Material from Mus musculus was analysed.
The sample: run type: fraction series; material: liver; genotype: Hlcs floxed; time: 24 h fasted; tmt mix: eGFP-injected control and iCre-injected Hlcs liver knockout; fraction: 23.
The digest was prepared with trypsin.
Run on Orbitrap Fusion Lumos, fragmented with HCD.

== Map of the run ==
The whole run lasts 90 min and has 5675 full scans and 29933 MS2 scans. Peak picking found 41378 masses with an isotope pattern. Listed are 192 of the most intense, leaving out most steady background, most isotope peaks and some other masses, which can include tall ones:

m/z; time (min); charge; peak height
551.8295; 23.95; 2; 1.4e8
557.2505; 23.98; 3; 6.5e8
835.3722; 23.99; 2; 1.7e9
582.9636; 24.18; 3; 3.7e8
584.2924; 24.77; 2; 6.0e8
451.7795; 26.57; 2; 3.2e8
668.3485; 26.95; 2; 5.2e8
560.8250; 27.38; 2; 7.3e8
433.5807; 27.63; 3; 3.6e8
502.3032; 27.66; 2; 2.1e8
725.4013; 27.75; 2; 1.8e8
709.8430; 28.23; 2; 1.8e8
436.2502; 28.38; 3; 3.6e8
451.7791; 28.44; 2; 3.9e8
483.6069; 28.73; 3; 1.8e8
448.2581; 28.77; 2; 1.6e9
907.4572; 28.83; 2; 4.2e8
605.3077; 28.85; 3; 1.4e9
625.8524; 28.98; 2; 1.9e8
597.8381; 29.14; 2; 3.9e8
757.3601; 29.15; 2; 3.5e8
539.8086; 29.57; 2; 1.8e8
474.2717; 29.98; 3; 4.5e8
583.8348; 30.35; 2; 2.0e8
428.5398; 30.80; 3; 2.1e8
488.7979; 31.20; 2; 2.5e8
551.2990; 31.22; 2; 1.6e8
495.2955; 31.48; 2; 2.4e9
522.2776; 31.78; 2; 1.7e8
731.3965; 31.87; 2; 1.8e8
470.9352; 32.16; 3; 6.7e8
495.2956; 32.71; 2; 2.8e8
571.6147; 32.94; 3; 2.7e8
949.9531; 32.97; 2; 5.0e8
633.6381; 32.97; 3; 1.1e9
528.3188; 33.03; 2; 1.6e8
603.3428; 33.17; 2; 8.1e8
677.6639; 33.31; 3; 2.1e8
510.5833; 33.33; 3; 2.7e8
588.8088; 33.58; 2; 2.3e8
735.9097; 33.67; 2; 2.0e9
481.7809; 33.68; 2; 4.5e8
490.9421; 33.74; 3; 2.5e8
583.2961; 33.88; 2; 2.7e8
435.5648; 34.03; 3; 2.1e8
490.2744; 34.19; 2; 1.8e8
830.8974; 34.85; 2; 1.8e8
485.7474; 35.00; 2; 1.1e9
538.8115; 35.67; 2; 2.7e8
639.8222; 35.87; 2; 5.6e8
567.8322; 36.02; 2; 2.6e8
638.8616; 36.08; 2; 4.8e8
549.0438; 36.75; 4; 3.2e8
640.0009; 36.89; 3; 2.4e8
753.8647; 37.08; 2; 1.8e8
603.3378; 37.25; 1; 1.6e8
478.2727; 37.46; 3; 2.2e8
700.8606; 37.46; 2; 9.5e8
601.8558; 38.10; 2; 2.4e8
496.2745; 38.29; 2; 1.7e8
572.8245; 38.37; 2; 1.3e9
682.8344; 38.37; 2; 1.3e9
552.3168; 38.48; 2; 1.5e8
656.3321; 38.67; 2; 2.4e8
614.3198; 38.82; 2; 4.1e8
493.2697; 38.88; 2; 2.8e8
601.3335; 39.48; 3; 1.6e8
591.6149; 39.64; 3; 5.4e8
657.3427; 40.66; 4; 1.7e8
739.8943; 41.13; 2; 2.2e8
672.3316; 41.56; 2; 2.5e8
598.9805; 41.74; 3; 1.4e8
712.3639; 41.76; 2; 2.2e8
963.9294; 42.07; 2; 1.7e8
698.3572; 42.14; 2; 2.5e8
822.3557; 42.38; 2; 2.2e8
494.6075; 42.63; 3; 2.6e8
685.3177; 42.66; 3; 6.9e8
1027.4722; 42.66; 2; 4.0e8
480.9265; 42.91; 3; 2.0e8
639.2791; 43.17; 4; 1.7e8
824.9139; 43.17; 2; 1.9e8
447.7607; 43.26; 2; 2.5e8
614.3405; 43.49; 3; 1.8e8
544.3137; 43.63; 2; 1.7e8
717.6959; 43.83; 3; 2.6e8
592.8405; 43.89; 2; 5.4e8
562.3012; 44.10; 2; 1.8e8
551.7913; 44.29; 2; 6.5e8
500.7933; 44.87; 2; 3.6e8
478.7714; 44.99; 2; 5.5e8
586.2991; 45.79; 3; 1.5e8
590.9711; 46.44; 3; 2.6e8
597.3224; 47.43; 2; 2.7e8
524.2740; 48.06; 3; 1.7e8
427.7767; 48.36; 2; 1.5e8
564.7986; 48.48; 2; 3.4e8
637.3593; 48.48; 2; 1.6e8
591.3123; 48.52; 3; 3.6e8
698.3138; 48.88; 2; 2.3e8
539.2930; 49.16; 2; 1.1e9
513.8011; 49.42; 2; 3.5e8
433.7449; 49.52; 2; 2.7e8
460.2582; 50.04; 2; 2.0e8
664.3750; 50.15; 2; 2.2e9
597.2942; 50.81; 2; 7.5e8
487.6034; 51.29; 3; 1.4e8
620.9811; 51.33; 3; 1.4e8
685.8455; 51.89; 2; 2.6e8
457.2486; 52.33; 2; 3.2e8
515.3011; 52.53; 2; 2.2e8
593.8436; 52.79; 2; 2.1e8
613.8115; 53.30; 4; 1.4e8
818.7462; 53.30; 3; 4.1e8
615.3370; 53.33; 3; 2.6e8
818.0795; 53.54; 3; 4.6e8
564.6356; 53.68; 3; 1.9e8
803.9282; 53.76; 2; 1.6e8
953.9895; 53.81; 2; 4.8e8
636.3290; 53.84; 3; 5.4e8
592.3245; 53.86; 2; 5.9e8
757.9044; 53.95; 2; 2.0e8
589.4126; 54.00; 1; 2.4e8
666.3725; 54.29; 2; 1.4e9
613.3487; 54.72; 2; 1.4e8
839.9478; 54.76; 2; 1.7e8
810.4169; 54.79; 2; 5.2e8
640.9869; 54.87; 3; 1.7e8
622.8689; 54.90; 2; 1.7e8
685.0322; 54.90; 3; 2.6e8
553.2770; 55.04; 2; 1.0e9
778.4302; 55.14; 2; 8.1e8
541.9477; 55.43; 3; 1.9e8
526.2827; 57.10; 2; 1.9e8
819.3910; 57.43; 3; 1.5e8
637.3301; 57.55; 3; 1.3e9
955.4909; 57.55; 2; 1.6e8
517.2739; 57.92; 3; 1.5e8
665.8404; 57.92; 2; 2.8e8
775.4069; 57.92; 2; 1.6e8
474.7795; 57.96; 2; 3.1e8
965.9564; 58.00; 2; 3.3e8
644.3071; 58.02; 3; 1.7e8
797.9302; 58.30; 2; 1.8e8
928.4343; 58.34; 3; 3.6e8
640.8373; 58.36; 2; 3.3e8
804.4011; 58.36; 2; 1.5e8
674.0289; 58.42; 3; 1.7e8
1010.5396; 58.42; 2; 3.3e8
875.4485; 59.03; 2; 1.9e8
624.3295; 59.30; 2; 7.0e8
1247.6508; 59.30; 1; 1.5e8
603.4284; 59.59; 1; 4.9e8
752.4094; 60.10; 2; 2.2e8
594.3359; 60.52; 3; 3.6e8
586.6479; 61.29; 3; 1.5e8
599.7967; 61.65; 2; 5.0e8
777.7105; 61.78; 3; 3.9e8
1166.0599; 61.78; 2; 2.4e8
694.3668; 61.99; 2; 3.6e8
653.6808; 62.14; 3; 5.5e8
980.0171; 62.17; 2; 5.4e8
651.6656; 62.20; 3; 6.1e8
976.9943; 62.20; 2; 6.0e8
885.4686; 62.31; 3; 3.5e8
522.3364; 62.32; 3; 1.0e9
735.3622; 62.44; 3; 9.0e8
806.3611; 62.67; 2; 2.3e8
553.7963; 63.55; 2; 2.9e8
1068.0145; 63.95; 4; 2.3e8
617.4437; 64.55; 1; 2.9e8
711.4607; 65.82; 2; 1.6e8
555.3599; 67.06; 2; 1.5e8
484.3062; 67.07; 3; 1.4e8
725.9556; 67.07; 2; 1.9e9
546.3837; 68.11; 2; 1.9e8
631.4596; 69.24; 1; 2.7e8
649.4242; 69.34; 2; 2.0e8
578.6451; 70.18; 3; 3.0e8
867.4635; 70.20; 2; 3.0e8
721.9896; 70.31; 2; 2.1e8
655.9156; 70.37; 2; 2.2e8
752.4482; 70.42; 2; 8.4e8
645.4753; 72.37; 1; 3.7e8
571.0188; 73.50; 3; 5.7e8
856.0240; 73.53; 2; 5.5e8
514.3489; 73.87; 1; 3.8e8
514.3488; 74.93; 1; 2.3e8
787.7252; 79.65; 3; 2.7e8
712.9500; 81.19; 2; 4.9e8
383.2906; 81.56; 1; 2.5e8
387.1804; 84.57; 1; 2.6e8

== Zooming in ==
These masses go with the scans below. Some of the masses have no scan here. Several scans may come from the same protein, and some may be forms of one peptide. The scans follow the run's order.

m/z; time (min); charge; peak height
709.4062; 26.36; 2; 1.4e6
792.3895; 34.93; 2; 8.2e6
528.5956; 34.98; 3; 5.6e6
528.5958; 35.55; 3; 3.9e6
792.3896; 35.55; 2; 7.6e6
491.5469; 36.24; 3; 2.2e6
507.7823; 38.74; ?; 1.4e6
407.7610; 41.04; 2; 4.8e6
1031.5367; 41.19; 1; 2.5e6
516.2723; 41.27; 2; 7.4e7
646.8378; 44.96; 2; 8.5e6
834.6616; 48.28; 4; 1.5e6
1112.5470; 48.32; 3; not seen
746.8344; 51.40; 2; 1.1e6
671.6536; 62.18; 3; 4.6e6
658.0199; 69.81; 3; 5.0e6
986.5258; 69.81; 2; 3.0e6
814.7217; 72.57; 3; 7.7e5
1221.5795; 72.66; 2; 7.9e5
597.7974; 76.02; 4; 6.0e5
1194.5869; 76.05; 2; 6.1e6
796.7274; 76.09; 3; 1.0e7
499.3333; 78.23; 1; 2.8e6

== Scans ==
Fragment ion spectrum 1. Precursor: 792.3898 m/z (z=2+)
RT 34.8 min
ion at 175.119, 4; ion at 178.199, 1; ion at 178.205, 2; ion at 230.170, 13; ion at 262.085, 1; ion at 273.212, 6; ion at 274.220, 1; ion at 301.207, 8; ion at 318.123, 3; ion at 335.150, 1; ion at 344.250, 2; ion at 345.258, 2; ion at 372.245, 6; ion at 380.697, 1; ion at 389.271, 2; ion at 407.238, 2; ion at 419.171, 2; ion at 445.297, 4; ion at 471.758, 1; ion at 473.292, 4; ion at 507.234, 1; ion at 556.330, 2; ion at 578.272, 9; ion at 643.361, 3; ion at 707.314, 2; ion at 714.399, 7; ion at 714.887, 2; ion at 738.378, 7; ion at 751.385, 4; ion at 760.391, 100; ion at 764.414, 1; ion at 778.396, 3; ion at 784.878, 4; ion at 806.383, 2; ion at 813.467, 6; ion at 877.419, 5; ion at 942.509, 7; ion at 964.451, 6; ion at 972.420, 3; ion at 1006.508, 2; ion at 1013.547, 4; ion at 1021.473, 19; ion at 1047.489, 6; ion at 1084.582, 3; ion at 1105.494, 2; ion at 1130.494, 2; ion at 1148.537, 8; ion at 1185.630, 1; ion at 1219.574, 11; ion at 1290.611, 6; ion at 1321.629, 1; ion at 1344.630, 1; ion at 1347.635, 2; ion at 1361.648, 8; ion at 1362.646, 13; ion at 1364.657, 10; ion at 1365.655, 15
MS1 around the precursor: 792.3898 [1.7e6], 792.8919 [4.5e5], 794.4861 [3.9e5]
Putative peptide: (tmt)-AATM(ox)SAVEAATC(cam)R (confident, 99%)
Assigned peaks:
175.12 y1
230.17 whole tag
262.09 internal-TC(cam)
273.21 a1
301.21 b1
318.12 y2-NH3
335.15 y2
344.25 a2
372.25 b2
419.17 y3-NH3
445.30 a3
473.29 b3
507.23 y4
556.33 b4-CH4SO
578.27 y5
643.36 b5-CH4SO
707.31 y6
714.40 b6-CH4SO
760.39 b6-H2O
778.40 b6
806.38 y7
813.47 b7-CH4SO
877.42 y8
942.51 b8-CH4SO
964.45 y9
1006.51 b8
1013.55 b9-CH4SO
1047.49 y10-CH4SO
1084.58 b10-CH4SO
1148.54 y11-CH4SO
1185.63 b11-CH4SO
1219.57 y12-CH4SO

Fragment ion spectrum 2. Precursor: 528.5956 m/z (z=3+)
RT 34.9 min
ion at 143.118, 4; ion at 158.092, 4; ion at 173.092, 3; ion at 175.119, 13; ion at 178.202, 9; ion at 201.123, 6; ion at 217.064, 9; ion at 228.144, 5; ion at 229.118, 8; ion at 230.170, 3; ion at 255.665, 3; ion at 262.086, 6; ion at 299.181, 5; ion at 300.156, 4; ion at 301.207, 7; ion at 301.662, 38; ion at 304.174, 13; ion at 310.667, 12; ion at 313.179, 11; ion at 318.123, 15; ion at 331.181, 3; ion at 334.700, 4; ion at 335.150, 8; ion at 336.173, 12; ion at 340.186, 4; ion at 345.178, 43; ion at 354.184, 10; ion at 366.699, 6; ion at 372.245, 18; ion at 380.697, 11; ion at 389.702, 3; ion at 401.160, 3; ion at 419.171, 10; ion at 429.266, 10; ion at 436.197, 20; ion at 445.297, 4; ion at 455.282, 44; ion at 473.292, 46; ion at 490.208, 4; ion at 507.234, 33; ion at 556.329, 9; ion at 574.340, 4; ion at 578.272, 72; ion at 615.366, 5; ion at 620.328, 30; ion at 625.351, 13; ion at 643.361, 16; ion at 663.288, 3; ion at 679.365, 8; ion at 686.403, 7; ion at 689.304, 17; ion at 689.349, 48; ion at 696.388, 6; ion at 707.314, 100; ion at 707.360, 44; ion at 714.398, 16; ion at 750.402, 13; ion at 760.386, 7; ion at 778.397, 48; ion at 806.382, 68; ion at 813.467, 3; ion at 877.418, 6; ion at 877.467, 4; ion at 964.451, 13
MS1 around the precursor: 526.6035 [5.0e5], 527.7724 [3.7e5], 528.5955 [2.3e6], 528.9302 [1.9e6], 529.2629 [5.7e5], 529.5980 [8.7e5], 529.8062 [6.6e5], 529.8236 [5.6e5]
Same neutral mass as scan 1, in a different charge state and at about the same time. Shared peaks include that scan's y1, y2, y4, y5, y6, y7, y8 and y9.
Putative peptide: (tmt)-AATM(ox)SAVEAATC(cam)R (confident, 99%)
Assigned peaks:
158.09 y1-NH3
173.09 internal-AT
175.12 y1
201.12 internal-VE-CO
229.12 internal-VE
230.17 whole tag
262.09 internal-TC(cam)
300.16 internal-AVE
301.21 b1
318.12 y2-NH3
335.15 y2
372.25 b2
419.17 y3-NH3
436.20 y3
445.30 a3
455.28 b3-H2O
473.29 b3
490.21 y4-NH3
507.23 y4
556.33 b4-CH4SO
578.27 y5
620.33 b4
643.36 b5-CH4SO
679.37 a5
689.30 y6-H2O
689.35 b5-H2O
707.31 y6
707.36 b5
714.40 b6-CH4SO
750.40 a6
760.39 b6-H2O
778.40 b6
806.38 y7
813.47 b7-CH4SO
877.42 y8
877.47 b7
964.45 y9

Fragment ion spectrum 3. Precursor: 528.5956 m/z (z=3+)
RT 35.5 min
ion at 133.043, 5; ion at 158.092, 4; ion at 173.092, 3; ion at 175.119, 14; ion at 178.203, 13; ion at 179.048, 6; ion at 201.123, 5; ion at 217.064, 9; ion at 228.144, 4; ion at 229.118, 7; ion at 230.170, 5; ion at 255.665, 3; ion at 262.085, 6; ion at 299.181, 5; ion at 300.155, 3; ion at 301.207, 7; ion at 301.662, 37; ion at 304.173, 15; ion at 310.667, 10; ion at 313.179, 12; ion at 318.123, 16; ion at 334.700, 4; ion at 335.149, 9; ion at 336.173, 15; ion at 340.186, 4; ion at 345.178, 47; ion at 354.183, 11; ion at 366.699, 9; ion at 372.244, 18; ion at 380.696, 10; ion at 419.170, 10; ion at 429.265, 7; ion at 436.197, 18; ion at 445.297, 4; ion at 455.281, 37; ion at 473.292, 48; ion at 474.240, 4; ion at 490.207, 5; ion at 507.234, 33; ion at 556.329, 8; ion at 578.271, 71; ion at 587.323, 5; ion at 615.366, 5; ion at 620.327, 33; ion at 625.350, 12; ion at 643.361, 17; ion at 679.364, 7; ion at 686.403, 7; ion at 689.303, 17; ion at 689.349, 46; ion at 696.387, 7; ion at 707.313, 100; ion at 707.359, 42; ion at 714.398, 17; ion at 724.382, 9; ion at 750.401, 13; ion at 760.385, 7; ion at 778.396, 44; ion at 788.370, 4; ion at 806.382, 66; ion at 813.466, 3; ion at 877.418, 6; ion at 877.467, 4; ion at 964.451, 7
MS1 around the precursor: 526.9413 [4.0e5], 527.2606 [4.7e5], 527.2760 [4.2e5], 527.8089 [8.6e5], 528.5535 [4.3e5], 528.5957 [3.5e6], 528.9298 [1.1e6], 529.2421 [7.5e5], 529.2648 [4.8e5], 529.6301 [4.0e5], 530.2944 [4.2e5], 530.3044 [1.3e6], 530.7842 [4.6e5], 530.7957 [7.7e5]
Same precursor as scan 2. Recurring here: that scan's y2, y3, y4, y5, y6, y7, y8 and y9.
Putative peptide: (tmt)-AATM(ox)SAVEAATC(cam)R (confident, 99%)
Assigned peaks:
133.04 imm(C(cam))
158.09 y1-NH3
173.09 internal-AT
175.12 y1
201.12 internal-VE-CO
229.12 internal-VE
230.17 whole tag
262.09 internal-TC(cam)
300.16 internal-AVE
301.21 b1
318.12 y2-NH3
335.15 y2
372.24 b2
419.17 y3-NH3
436.20 y3
445.30 a3
455.28 b3-H2O
473.29 b3
490.21 y4-NH3
507.23 y4
556.33 b4-CH4SO
578.27 y5
620.33 b4
643.36 b5-CH4SO
679.36 a5
689.30 y6-H2O
689.35 b5-H2O
707.31 y6
707.36 b5
714.40 b6-CH4SO
750.40 a6
760.39 b6-H2O
778.40 b6
788.37 y7-H2O
806.38 y7
813.47 b7-CH4SO
877.42 y8
877.47 b7
964.45 y9

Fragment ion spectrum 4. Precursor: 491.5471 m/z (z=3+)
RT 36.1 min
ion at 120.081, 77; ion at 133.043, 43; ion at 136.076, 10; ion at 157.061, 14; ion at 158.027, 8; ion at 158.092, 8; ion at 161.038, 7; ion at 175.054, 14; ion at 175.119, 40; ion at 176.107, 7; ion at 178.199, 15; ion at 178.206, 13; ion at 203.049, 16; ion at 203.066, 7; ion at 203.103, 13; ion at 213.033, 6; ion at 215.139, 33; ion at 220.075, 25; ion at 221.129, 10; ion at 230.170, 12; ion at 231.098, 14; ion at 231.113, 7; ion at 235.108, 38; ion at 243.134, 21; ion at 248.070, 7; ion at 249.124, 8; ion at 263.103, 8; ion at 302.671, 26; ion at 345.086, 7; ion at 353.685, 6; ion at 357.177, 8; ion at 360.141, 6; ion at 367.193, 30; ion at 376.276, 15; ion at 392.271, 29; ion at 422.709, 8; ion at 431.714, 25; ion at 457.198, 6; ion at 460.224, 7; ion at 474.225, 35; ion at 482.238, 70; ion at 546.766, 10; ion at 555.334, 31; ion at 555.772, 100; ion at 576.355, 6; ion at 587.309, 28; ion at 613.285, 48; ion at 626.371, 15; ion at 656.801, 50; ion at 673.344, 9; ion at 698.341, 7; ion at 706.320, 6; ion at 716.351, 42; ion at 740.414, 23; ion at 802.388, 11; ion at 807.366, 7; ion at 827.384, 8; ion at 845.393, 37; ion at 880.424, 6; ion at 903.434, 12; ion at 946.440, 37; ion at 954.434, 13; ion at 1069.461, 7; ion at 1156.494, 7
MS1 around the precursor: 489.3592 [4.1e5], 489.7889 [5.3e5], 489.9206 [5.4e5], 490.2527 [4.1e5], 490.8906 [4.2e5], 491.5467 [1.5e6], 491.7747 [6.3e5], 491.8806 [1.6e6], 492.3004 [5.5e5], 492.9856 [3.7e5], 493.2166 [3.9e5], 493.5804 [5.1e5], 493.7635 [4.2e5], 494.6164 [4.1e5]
Putative peptide: unidentified

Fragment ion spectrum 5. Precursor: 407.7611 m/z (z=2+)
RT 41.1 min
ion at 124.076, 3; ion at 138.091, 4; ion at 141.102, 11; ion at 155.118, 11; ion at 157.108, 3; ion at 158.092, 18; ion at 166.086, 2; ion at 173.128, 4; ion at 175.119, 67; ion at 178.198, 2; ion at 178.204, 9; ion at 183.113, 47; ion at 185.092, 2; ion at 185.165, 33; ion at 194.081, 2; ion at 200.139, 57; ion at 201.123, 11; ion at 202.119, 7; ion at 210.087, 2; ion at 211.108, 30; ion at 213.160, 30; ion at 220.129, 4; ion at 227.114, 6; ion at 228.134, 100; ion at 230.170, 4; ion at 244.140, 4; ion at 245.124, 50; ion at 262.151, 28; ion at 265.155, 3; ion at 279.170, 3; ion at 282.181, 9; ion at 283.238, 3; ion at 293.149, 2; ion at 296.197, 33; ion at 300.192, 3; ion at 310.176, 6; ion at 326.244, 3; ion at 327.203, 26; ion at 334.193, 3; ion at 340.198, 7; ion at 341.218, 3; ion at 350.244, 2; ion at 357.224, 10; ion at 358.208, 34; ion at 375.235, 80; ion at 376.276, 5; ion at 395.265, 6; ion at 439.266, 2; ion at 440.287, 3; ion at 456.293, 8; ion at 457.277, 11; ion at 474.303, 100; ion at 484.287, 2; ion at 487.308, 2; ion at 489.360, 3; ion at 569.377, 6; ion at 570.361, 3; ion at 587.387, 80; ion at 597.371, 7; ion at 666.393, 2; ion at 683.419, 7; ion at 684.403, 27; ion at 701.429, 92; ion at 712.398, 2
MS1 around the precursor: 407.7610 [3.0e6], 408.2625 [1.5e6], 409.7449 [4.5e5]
Putative peptide: INIVLSR (probable, 95%)
Assigned peaks:
157.11 y1-H2O
158.09 y1-NH3
173.13 internal-LS-CO
175.12 y1
183.11 internal-LS-H2O
185.17 internal-IV-CO
200.14 a2
201.12 internal-LS
211.11 b2-NH3
213.16 internal-IV
228.13 b2
244.14 y2-H2O
245.12 y2-NH3
262.15 y2
282.18 internal-VLS-H2O
300.19 internal-VLS
326.24 internal-IVL
327.20 internal-NIV
341.22 b3
357.22 y3-H2O
358.21 y3-NH3
375.24 y3
440.29 b4
456.29 y4-H2O
457.28 y4-NH3
474.30 y4
569.38 y5-H2O
570.36 y5-NH3
587.39 y5
683.42 y6-H2O
684.40 y6-NH3
701.43 y6

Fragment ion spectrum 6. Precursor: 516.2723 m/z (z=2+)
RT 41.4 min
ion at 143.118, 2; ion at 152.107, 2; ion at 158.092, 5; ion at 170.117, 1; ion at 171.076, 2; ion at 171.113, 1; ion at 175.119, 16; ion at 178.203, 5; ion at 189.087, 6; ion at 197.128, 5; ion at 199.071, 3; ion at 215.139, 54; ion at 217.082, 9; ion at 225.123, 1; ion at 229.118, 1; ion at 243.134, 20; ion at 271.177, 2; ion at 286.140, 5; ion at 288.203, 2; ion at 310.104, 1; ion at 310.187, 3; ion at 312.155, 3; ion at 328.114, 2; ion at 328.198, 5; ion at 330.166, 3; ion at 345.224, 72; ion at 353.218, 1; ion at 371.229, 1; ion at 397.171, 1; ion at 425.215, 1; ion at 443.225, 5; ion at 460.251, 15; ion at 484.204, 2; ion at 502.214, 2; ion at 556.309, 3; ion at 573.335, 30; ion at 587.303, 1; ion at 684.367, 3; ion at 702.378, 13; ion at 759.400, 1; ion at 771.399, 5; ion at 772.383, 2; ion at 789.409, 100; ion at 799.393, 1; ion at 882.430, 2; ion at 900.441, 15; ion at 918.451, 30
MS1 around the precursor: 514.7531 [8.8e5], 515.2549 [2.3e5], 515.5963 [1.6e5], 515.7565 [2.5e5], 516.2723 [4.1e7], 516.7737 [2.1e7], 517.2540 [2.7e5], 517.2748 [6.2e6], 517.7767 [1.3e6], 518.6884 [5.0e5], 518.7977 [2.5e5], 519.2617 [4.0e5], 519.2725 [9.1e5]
Putative peptide: LESELDGLR (confident, 99%)
Assigned peaks:
143.12 internal-GL-CO
158.09 y1-NH3
171.11 internal-GL
175.12 y1
189.09 internal-ES-CO
199.07 internal-ES-H2O
215.14 a2
217.08 internal-ES
225.12 b2-H2O
229.12 internal-LD
243.13 b2
271.18 y2-NH3
286.14 internal-LDG
288.20 y2
312.16 b3-H2O
328.20 y3-NH3
330.17 b3
345.22 y3
443.23 y4-NH3
460.25 y4
556.31 y5-NH3
573.34 y5
684.37 y6-H2O
702.38 y6
771.40 y7-H2O
772.38 y7-NH3
789.41 y7
900.44 y8-H2O
918.45 y8

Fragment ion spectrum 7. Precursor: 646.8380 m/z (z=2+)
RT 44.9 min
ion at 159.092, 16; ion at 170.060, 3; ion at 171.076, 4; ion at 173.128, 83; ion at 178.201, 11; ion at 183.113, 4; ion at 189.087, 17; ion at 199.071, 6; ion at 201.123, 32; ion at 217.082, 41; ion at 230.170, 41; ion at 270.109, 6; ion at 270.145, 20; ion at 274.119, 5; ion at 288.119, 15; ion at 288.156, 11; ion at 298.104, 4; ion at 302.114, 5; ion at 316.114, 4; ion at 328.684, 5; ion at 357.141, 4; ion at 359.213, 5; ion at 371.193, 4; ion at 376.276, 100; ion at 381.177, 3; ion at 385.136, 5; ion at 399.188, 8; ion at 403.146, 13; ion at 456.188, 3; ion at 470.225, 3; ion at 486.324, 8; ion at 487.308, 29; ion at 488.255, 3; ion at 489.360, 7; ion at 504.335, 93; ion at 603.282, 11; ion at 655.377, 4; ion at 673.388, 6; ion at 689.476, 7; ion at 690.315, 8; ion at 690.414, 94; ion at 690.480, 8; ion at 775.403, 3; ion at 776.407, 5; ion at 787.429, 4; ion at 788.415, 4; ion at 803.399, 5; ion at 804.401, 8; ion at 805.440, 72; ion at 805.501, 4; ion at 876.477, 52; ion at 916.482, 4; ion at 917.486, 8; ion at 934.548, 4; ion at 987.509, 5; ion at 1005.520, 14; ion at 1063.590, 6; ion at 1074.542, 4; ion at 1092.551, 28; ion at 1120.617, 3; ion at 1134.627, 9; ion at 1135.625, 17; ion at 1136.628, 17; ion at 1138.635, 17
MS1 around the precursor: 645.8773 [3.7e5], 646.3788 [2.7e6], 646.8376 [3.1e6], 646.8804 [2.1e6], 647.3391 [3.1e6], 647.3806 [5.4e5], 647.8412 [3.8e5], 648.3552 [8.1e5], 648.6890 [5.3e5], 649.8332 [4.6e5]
Putative peptide: SLSEADWQK(tmt) (confident, 99%)
Assigned peaks:
159.09 imm(W)
173.13 a2
183.11 b2-H2O
189.09 internal-SE-CO
199.07 internal-SE-H2O
201.12 b2
217.08 internal-SE
230.17 whole tag
270.11 internal-SEA-H2O
270.15 b3-H2O
274.12 internal-DW-CO
288.12 internal-SEA
288.16 b3
298.10 internal-EAD-H2O
302.11 internal-DW
316.11 internal-EAD
376.28 y1
399.19 b4-H2O
403.15 internal-SEAD
470.23 b5-H2O
486.32 y2-H2O
487.31 y2-NH3
504.34 y2
673.39 y3-NH3
690.41 y3
787.43 y4-H2O
788.42 y4-NH3
805.44 y4
876.48 y5
987.51 y6-H2O
1005.52 y6
1074.54 y7-H2O
1092.55 y7

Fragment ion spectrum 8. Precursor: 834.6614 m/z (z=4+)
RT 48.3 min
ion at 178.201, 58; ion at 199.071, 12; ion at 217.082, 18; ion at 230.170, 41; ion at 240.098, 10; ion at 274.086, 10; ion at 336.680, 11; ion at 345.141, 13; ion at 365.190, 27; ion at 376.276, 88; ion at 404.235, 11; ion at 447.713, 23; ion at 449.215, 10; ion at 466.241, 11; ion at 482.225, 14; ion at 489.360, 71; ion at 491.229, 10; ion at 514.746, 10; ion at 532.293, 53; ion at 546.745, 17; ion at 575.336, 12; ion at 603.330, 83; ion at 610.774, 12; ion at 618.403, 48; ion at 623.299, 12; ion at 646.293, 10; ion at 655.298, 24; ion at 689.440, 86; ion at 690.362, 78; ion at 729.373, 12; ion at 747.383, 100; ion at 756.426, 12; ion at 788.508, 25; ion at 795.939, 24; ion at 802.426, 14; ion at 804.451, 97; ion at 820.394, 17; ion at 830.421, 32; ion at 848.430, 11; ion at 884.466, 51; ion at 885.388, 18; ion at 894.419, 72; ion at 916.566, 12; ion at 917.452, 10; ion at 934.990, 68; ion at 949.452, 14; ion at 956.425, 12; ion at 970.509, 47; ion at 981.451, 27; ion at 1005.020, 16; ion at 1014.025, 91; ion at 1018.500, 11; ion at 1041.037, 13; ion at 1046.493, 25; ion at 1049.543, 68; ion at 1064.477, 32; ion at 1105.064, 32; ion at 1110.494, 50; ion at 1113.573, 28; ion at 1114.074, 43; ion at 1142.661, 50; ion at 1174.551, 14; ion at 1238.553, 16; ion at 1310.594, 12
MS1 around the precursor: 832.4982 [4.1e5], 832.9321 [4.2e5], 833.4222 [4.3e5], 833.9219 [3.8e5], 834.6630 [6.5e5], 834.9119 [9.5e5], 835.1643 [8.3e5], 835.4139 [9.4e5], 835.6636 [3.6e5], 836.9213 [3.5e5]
Putative peptide: (tmt)-SSQASGM(ox)SEQASATC(cam)PPRDPEQVAELK(tmt) (confident, 99%)
Assigned peaks:
199.07 internal-SE-H2O
217.08 internal-SE
230.17 whole tag
345.14 internal-SEQ
376.28 y1
404.24 b2
466.24 internal-PPRD
489.36 y2
532.29 b3
575.34 a4
603.33 b4
618.40 y3
689.44 y4
690.36 b5
729.37 b6-H2O
747.38 b6
788.51 y5
795.94 y12-NH3²⁺
804.45 y12²⁺
830.42 b7-CH4SO
884.47 y13²⁺
894.42 b7
916.57 y6
917.45 b8-CH4SO
934.99 y14²⁺
970.51 y15²⁺
981.45 b8
1005.02 y16-H2O²⁺
1014.03 y16²⁺
1041.04 y17-NH3²⁺
1046.49 b9-CH4SO
1049.54 y17²⁺
1105.06 y18-NH3²⁺
1110.49 b9
1113.57 y18²⁺
1114.07 y18²⁺ isotope
1142.66 y8
1174.55 b10-CH4SO
1238.55 b10

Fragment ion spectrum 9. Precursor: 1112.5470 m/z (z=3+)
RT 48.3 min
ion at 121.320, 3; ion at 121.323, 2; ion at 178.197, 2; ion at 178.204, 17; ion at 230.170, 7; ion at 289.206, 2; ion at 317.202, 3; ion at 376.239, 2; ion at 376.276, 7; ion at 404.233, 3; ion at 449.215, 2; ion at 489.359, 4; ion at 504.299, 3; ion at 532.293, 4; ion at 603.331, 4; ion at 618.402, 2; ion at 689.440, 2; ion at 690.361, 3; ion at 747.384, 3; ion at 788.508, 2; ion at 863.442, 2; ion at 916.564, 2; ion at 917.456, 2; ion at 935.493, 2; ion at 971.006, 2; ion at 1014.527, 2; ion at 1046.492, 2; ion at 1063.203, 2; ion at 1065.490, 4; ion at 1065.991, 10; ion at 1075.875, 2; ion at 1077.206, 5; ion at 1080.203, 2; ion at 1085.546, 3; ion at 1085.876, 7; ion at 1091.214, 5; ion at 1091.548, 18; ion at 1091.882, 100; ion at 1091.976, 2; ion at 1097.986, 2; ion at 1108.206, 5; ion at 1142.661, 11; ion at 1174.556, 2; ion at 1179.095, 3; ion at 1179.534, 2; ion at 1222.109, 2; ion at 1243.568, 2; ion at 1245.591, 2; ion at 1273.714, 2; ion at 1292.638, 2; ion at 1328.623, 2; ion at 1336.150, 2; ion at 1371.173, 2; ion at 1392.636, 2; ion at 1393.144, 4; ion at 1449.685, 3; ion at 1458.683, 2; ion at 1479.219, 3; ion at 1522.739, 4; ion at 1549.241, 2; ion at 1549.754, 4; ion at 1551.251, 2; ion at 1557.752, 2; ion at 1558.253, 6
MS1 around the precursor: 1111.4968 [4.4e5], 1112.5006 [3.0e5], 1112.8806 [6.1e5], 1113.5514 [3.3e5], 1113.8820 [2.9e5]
The same neutral mass as scan 8, in a different charge state and at about the same time. Recurring here: scan 8's b6, y1, y2, y3, y4, y5, y6 and y8.
Putative peptide: (tmt)-SSQASGM(ox)SEQASATC(cam)PPRDPEQVAELK(tmt) (confident, 99%)
Assigned peaks:
230.17 whole tag
289.21 a1
317.20 b1
376.24 a2
376.28 y1
404.23 b2
489.36 y2
504.30 a3
532.29 b3
603.33 b4
618.40 y3
689.44 y4
690.36 b5
747.38 b6
788.51 y5
916.56 y6
917.46 b8-CH4SO
1046.49 b9-CH4SO
1091.21 prec-CH4SO³⁺
1091.55 prec-CH4SO³⁺ isotope
1142.66 y8
1174.56 b10-CH4SO
1245.59 b11-CH4SO

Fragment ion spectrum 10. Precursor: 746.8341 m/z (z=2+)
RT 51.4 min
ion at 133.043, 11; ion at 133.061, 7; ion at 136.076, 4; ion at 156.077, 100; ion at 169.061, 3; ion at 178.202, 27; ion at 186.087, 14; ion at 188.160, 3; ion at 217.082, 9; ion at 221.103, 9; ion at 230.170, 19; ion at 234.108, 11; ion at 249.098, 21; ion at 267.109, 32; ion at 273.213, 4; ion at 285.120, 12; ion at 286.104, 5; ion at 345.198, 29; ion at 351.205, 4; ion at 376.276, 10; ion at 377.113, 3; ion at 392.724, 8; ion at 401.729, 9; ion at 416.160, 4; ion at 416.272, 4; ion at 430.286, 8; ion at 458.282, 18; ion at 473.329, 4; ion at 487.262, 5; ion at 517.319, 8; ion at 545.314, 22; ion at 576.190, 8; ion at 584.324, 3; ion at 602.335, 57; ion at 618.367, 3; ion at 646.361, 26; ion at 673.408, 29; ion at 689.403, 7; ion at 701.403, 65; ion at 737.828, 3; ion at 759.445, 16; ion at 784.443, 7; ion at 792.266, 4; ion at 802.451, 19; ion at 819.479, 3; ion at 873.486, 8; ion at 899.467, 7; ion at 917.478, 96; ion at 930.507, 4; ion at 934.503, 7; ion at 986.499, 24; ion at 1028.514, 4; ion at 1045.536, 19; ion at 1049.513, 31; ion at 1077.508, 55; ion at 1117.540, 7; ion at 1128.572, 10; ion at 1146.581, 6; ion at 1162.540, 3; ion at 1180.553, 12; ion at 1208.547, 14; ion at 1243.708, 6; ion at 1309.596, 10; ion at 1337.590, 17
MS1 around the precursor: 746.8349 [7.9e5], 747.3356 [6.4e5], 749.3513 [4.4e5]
Putative peptide: (tmt)-DLSGVTDC(cam)MEH (confident, 99%)
Assigned peaks:
133.04 imm(C(cam))
156.08 y1
217.08 internal-TD
230.17 whole tag
267.11 y2-H2O
285.12 y2
345.20 b1
377.11 internal-TDC(cam)
416.16 y3
430.29 a2
458.28 b2
517.32 a3
545.31 b3
576.19 y4
584.32 b4-H2O
602.34 b4
673.41 a5
701.40 b5
737.83 prec-H2O²⁺
784.44 b6-H2O
792.27 y6
802.45 b6
899.47 b7-H2O
917.48 b7
1049.51 a8
1077.51 b8
1180.55 a9
1208.55 b9
1309.60 a10
1337.59 b10

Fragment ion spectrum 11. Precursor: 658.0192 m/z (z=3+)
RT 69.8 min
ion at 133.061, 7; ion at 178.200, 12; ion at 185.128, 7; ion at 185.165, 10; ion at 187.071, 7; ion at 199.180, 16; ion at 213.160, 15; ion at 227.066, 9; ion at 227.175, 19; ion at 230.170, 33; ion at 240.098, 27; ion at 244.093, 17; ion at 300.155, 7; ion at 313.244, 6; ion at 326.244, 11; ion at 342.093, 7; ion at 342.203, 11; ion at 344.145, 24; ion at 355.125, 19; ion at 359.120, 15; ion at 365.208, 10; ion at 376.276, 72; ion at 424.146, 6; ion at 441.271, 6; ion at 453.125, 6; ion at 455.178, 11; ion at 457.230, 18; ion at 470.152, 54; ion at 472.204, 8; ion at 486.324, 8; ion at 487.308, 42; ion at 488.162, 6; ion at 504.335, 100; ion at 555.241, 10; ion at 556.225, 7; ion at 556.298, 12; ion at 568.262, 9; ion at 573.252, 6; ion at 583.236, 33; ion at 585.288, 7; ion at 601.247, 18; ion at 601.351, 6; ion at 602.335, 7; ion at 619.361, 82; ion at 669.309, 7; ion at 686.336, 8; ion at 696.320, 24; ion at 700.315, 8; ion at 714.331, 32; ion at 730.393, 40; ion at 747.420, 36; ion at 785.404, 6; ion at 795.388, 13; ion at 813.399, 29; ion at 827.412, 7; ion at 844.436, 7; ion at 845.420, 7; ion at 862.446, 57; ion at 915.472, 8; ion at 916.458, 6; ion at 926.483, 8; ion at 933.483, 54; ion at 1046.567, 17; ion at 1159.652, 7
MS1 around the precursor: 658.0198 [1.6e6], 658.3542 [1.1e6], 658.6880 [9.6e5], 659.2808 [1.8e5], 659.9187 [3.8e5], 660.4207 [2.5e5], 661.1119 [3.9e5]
Putative peptide: EQDDLLVLLADQDQK(tmt) (confident, 99%)
Assigned peaks:
185.13 internal-LA
185.17 internal-LV-CO
187.07 internal-AD
199.18 internal-LL-CO
213.16 internal-LV
227.18 internal-LL
230.17 whole tag
240.10 b2-H2O
244.09 internal-QD
300.16 internal-LAD
326.24 internal-LLV
342.20 internal-DLL
344.15 internal-DDL
355.13 b3-H2O
359.12 internal-QDD
365.21 y4-H2O²⁺
376.28 y1
441.27 internal-DLLV
457.23 internal-DDLL
470.15 b4-H2O
472.20 internal-QDDL
486.32 y2-H2O
487.31 y2-NH3
488.16 b4
504.34 y2
573.25 a5
583.24 b5-H2O
601.25 b5
601.35 y3-H2O
602.34 y3-NH3
619.36 y3
686.34 a6
696.32 b6-H2O
714.33 b6
730.39 y4-NH3
747.42 y4
785.40 a7
795.39 b7-H2O
813.40 b7
844.44 y5-H2O
845.42 y5-NH3
862.45 y5
915.47 y6-H2O
916.46 y6-NH3
926.48 b8
933.48 y6
1046.57 y7
1159.65 y8

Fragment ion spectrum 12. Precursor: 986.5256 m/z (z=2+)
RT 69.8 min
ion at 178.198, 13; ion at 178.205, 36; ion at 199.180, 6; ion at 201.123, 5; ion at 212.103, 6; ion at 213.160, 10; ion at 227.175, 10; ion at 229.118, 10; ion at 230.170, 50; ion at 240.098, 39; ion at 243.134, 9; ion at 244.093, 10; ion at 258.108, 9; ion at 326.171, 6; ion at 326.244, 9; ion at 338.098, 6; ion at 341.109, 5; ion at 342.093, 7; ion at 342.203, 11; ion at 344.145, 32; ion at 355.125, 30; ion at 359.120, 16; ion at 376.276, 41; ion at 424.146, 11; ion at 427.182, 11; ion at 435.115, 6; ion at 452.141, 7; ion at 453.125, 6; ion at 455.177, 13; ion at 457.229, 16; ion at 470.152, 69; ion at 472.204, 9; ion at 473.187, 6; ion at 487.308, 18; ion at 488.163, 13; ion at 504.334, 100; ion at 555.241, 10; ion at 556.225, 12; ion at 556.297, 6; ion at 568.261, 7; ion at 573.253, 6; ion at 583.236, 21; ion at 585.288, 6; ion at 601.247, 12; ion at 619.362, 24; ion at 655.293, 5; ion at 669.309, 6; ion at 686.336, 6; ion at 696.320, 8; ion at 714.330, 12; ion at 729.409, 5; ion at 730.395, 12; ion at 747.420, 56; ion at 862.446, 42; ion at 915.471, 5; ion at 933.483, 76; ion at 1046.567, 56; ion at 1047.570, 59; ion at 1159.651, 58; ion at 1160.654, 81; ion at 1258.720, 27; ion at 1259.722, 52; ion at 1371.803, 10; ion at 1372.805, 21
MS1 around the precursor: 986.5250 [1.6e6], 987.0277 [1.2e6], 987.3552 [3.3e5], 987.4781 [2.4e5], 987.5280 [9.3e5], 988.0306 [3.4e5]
Same neutral mass as scan 11, in a different charge state and at about the same time. The peaks in common include that scan's y1, y2, y3, y4, y5, y6, y7 and y8.
Putative peptide: EQDDLLVLLADQDQK(tmt) (confident, 99%)
Assigned peaks:
199.18 internal-LL-CO
201.12 internal-DL-CO
213.16 internal-LV
227.18 internal-LL
229.12 internal-DL
230.17 whole tag
240.10 b2-H2O
244.09 internal-QD
258.11 b2
326.24 internal-LLV
342.20 internal-DLL
344.15 internal-DDL
355.13 b3-H2O
359.12 internal-QDD
376.28 y1
457.23 internal-DDLL
470.15 b4-H2O
472.20 internal-QDDL
487.31 y2-NH3
488.16 b4
504.33 y2
573.25 a5
583.24 b5-H2O
601.25 b5
619.36 y3
686.34 a6
696.32 b6-H2O
714.33 b6
729.41 y4-H2O
730.40 y4-NH3
747.42 y4
862.45 y5
915.47 y6-H2O
933.48 y6
1046.57 y7
1047.57 y7 isotope
1159.65 y8
1160.65 y8 isotope
1258.72 y9
1371.80 y10

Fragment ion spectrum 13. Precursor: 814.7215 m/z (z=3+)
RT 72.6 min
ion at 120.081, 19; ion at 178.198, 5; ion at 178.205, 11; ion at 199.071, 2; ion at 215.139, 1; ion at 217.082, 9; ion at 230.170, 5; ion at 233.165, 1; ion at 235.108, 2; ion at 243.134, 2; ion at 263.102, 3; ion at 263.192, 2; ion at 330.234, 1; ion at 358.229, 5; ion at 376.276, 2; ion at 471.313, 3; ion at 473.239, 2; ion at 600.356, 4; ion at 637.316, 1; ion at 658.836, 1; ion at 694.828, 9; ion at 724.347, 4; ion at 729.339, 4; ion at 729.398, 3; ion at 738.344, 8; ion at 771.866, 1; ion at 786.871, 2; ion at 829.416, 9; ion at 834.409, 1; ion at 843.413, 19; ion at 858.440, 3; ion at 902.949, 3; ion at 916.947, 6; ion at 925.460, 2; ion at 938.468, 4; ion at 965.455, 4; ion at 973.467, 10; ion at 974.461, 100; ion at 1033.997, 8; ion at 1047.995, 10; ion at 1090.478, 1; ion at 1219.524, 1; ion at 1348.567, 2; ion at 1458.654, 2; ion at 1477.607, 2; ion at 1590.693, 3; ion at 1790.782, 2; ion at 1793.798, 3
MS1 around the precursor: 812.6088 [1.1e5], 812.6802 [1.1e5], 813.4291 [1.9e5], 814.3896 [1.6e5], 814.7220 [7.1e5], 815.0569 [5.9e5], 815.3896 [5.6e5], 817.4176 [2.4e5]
Putative peptide: (tmt)-QLEEEDGSRDSPLFDFIES (confident, 99%)
Assigned peaks:
120.08 imm(F)
215.14 internal-LE-CO
217.08 y2-H2O
230.17 whole tag
235.11 internal-FD-CO
243.13 internal-LE
263.10 internal-FD
330.23 a1
358.23 b1
471.31 b2
473.24 internal-PLFD
600.36 b3
637.32 b9²⁺
694.83 b10²⁺
729.34 b11-H2O²⁺
729.40 b4
738.34 b11²⁺
786.87 b12²⁺
834.41 b13-H2O²⁺
843.41 b13²⁺
858.44 b5
916.95 b14²⁺
965.46 b15-H2O²⁺
973.47 b6
974.46 b15²⁺
1048.00 b16²⁺
1458.65 b11-NH3

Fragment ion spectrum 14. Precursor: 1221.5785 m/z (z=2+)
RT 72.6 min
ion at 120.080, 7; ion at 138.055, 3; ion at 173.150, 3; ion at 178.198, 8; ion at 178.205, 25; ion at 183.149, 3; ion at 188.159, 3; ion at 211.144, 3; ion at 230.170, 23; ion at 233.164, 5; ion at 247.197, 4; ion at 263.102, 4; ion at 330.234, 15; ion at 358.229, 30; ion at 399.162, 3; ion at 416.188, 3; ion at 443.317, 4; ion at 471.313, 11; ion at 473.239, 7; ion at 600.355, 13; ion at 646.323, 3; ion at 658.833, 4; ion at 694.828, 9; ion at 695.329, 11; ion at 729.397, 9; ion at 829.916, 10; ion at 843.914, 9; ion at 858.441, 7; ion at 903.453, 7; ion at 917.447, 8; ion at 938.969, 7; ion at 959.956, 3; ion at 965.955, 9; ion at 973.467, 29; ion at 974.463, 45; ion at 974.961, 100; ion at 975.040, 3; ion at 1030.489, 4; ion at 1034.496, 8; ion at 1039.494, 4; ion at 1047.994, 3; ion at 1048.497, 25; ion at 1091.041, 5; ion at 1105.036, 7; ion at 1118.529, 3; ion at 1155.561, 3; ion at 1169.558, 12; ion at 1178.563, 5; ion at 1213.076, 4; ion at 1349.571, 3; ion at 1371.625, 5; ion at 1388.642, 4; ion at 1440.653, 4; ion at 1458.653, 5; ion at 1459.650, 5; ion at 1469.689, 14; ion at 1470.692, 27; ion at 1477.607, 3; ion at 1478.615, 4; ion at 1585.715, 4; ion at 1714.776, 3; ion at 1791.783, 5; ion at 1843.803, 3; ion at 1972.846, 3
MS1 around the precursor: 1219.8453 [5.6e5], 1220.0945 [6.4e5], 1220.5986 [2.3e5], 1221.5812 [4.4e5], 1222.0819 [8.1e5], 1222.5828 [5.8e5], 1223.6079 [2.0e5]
Same neutral mass as scan 13, in a different charge state and at about the same time. Shared peaks include scan 13's b2, b3, b4, b5, b6, b10²⁺, b15²⁺ and b16²⁺.
Putative peptide: (tmt)-QLEEEDGSRDSPLFDFIES (confident, 99%)
Assigned peaks:
120.08 imm(F)
230.17 whole tag
330.23 a1
358.23 b1
416.19 internal-DGSR
443.32 a2
471.31 b2
473.24 internal-PLFD
600.36 b3
694.83 b10²⁺
695.33 b10²⁺ isotope
729.40 b4
858.44 b5
965.96 b15-NH3²⁺
973.47 b6
974.46 b15²⁺
974.96 b15²⁺ isotope
1030.49 b7
1047.99 b16²⁺
1213.08 prec-NH3²⁺
1371.63 b10-NH3
1388.64 b10
1458.65 b11-NH3
1459.65 b11-NH3 isotope
1469.69 y13

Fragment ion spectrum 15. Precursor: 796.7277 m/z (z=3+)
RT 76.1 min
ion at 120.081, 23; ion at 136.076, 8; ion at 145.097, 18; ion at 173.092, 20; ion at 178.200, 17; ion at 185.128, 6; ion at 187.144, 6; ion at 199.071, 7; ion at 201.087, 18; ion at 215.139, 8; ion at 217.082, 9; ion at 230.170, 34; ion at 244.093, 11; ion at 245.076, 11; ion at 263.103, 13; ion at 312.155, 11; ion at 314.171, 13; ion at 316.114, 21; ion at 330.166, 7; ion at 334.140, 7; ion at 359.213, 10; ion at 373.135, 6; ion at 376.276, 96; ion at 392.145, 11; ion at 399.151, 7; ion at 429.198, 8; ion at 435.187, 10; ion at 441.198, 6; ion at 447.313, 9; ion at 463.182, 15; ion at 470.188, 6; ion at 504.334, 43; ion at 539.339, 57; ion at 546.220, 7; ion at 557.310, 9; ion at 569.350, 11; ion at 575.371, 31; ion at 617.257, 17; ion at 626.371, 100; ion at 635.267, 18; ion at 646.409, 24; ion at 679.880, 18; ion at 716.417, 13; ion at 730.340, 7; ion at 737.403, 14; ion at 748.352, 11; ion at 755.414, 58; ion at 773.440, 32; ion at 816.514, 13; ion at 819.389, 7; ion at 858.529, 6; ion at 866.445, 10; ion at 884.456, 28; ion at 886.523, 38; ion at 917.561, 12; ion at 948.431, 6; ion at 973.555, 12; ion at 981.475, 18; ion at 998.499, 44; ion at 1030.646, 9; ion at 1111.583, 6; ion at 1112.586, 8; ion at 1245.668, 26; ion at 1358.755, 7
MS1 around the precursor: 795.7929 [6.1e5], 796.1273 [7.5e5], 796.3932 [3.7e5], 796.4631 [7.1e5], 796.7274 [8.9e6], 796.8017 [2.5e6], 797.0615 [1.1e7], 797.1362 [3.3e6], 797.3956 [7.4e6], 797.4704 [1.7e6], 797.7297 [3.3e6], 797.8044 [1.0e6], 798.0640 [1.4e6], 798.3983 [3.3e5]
Putative peptide: TAFDEAIAELDTLNEESYK(tmt) (confident, 99%)
Assigned peaks:
120.08 imm(F)
136.08 imm(Y)
145.10 a2
173.09 b2
185.13 internal-AI
187.14 internal-TL-CO
199.07 internal-DT-H2O
201.09 internal-EA
215.14 internal-TL
217.08 internal-DT
230.17 whole tag
244.09 internal-NE
245.08 internal-DE
263.10 internal-FD
312.16 internal-LDT-H2O
314.17 internal-EAI
316.11 internal-DEA
330.17 internal-LDT
334.14 internal-AFD
373.14 internal-NEE
376.28 y1
392.15 internal-FDE
429.20 internal-DEAI
435.19 b4
463.18 internal-AFDE
539.34 y2
546.22 b5-H2O
617.26 b6-H2O
626.37 y3
635.27 b6
730.34 b7-H2O
737.40 y4-H2O
748.35 b7
755.41 y4
819.39 b8
866.45 y5-H2O
884.46 y5
948.43 b9
981.48 y6-NH3
998.50 y6
1111.58 y7
1112.59 y7 isotope

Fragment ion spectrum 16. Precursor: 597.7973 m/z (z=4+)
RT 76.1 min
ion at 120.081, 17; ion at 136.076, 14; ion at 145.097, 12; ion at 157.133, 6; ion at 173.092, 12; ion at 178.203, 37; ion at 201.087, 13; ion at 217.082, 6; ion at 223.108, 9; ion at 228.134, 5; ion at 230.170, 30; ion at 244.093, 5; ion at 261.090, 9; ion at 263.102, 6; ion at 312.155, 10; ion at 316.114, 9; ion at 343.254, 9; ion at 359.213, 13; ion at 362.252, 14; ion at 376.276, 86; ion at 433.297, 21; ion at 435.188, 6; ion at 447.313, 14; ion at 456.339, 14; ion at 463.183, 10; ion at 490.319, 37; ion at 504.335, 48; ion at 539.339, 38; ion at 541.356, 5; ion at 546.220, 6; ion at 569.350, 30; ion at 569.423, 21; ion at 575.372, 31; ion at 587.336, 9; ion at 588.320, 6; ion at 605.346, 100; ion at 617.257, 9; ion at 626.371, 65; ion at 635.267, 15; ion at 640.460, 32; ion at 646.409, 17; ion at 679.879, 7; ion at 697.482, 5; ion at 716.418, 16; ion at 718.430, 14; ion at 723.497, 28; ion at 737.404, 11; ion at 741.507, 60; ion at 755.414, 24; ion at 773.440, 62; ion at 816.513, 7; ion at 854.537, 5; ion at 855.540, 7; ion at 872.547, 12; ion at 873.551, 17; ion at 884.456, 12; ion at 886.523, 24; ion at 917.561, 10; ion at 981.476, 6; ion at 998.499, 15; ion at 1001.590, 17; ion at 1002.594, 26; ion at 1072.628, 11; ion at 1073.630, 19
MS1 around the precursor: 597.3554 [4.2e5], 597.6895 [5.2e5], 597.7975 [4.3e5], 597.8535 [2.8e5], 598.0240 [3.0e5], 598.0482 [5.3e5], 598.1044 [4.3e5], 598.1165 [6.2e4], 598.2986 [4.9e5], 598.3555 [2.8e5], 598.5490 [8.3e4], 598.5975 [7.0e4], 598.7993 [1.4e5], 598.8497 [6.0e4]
Same neutral mass as scan 15, at another charge and at about the same time. The peaks in common include scan 15's b4, b6, y1, y2, y3, y4, y5 and y6.
Putative peptide: TAFDEAIAELDTLNEESYK(tmt) (confident, 99%)
Assigned peaks:
120.08 imm(F)
136.08 imm(Y)
145.10 a2
173.09 b2
230.17 whole tag
316.11 internal-DEA
376.28 y1
435.19 b4
463.18 internal-AFDE
539.34 y2
546.22 b5-H2O
617.26 b6-H2O
626.37 y3
635.27 b6
737.40 y4-H2O
755.41 y4
884.46 y5
981.48 y6-NH3
998.50 y6

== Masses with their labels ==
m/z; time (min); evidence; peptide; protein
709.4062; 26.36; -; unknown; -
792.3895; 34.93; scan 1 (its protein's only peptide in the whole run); (tmt)-AATM(ox)SAVEAATC(cam)R; Pycr3 (rests on one peptide)
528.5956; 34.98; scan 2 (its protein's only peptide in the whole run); (tmt)-AATM(ox)SAVEAATC(cam)R; Pycr3 (rests on one peptide)
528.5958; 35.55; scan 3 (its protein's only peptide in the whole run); (tmt)-AATM(ox)SAVEAATC(cam)R; Pycr3 (rests on one peptide)
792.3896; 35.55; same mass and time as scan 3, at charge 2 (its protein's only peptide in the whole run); (tmt)-AATM(ox)SAVEAATC(cam)R; Pycr3 (rests on one peptide)
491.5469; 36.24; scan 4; unknown; -
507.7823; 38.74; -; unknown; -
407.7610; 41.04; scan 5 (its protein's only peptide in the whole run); INIVLSR; Dhfr (or a close relative) (rests on one peptide)
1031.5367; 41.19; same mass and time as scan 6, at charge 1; LESELDGLR; Haao
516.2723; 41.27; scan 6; LESELDGLR; Haao
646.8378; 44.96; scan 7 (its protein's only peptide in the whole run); SLSEADWQK(tmt); Msrb2 (rests on one peptide)
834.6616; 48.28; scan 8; (tmt)-SSQASGM(ox)SEQASATC(cam)PPRDPEQVAELK(tmt); Uso1
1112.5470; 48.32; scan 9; (tmt)-SSQASGM(ox)SEQASATC(cam)PPRDPEQVAELK(tmt); Uso1
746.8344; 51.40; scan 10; (tmt)-DLSGVTDC(cam)MEH; Rdh9
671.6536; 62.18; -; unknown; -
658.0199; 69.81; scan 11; EQDDLLVLLADQDQK(tmt); Uso1
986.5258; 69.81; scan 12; EQDDLLVLLADQDQK(tmt); Uso1
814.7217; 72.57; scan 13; (tmt)-QLEEEDGSRDSPLFDFIES; Copg1
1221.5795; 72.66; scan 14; (tmt)-QLEEEDGSRDSPLFDFIES; Copg1
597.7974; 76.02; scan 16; TAFDEAIAELDTLNEESYK(tmt); Ywhab
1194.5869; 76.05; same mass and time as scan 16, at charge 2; TAFDEAIAELDTLNEESYK(tmt); Ywhab
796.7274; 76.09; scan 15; TAFDEAIAELDTLNEESYK(tmt); Ywhab
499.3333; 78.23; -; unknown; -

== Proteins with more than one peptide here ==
- Scans 8, 9, 11 and 12: 2 peptides of General vesicular transport factor p115 (Uso1, Q9Z1Z0). These scans cover residues 765-791 and 905-919 of its 959 residues.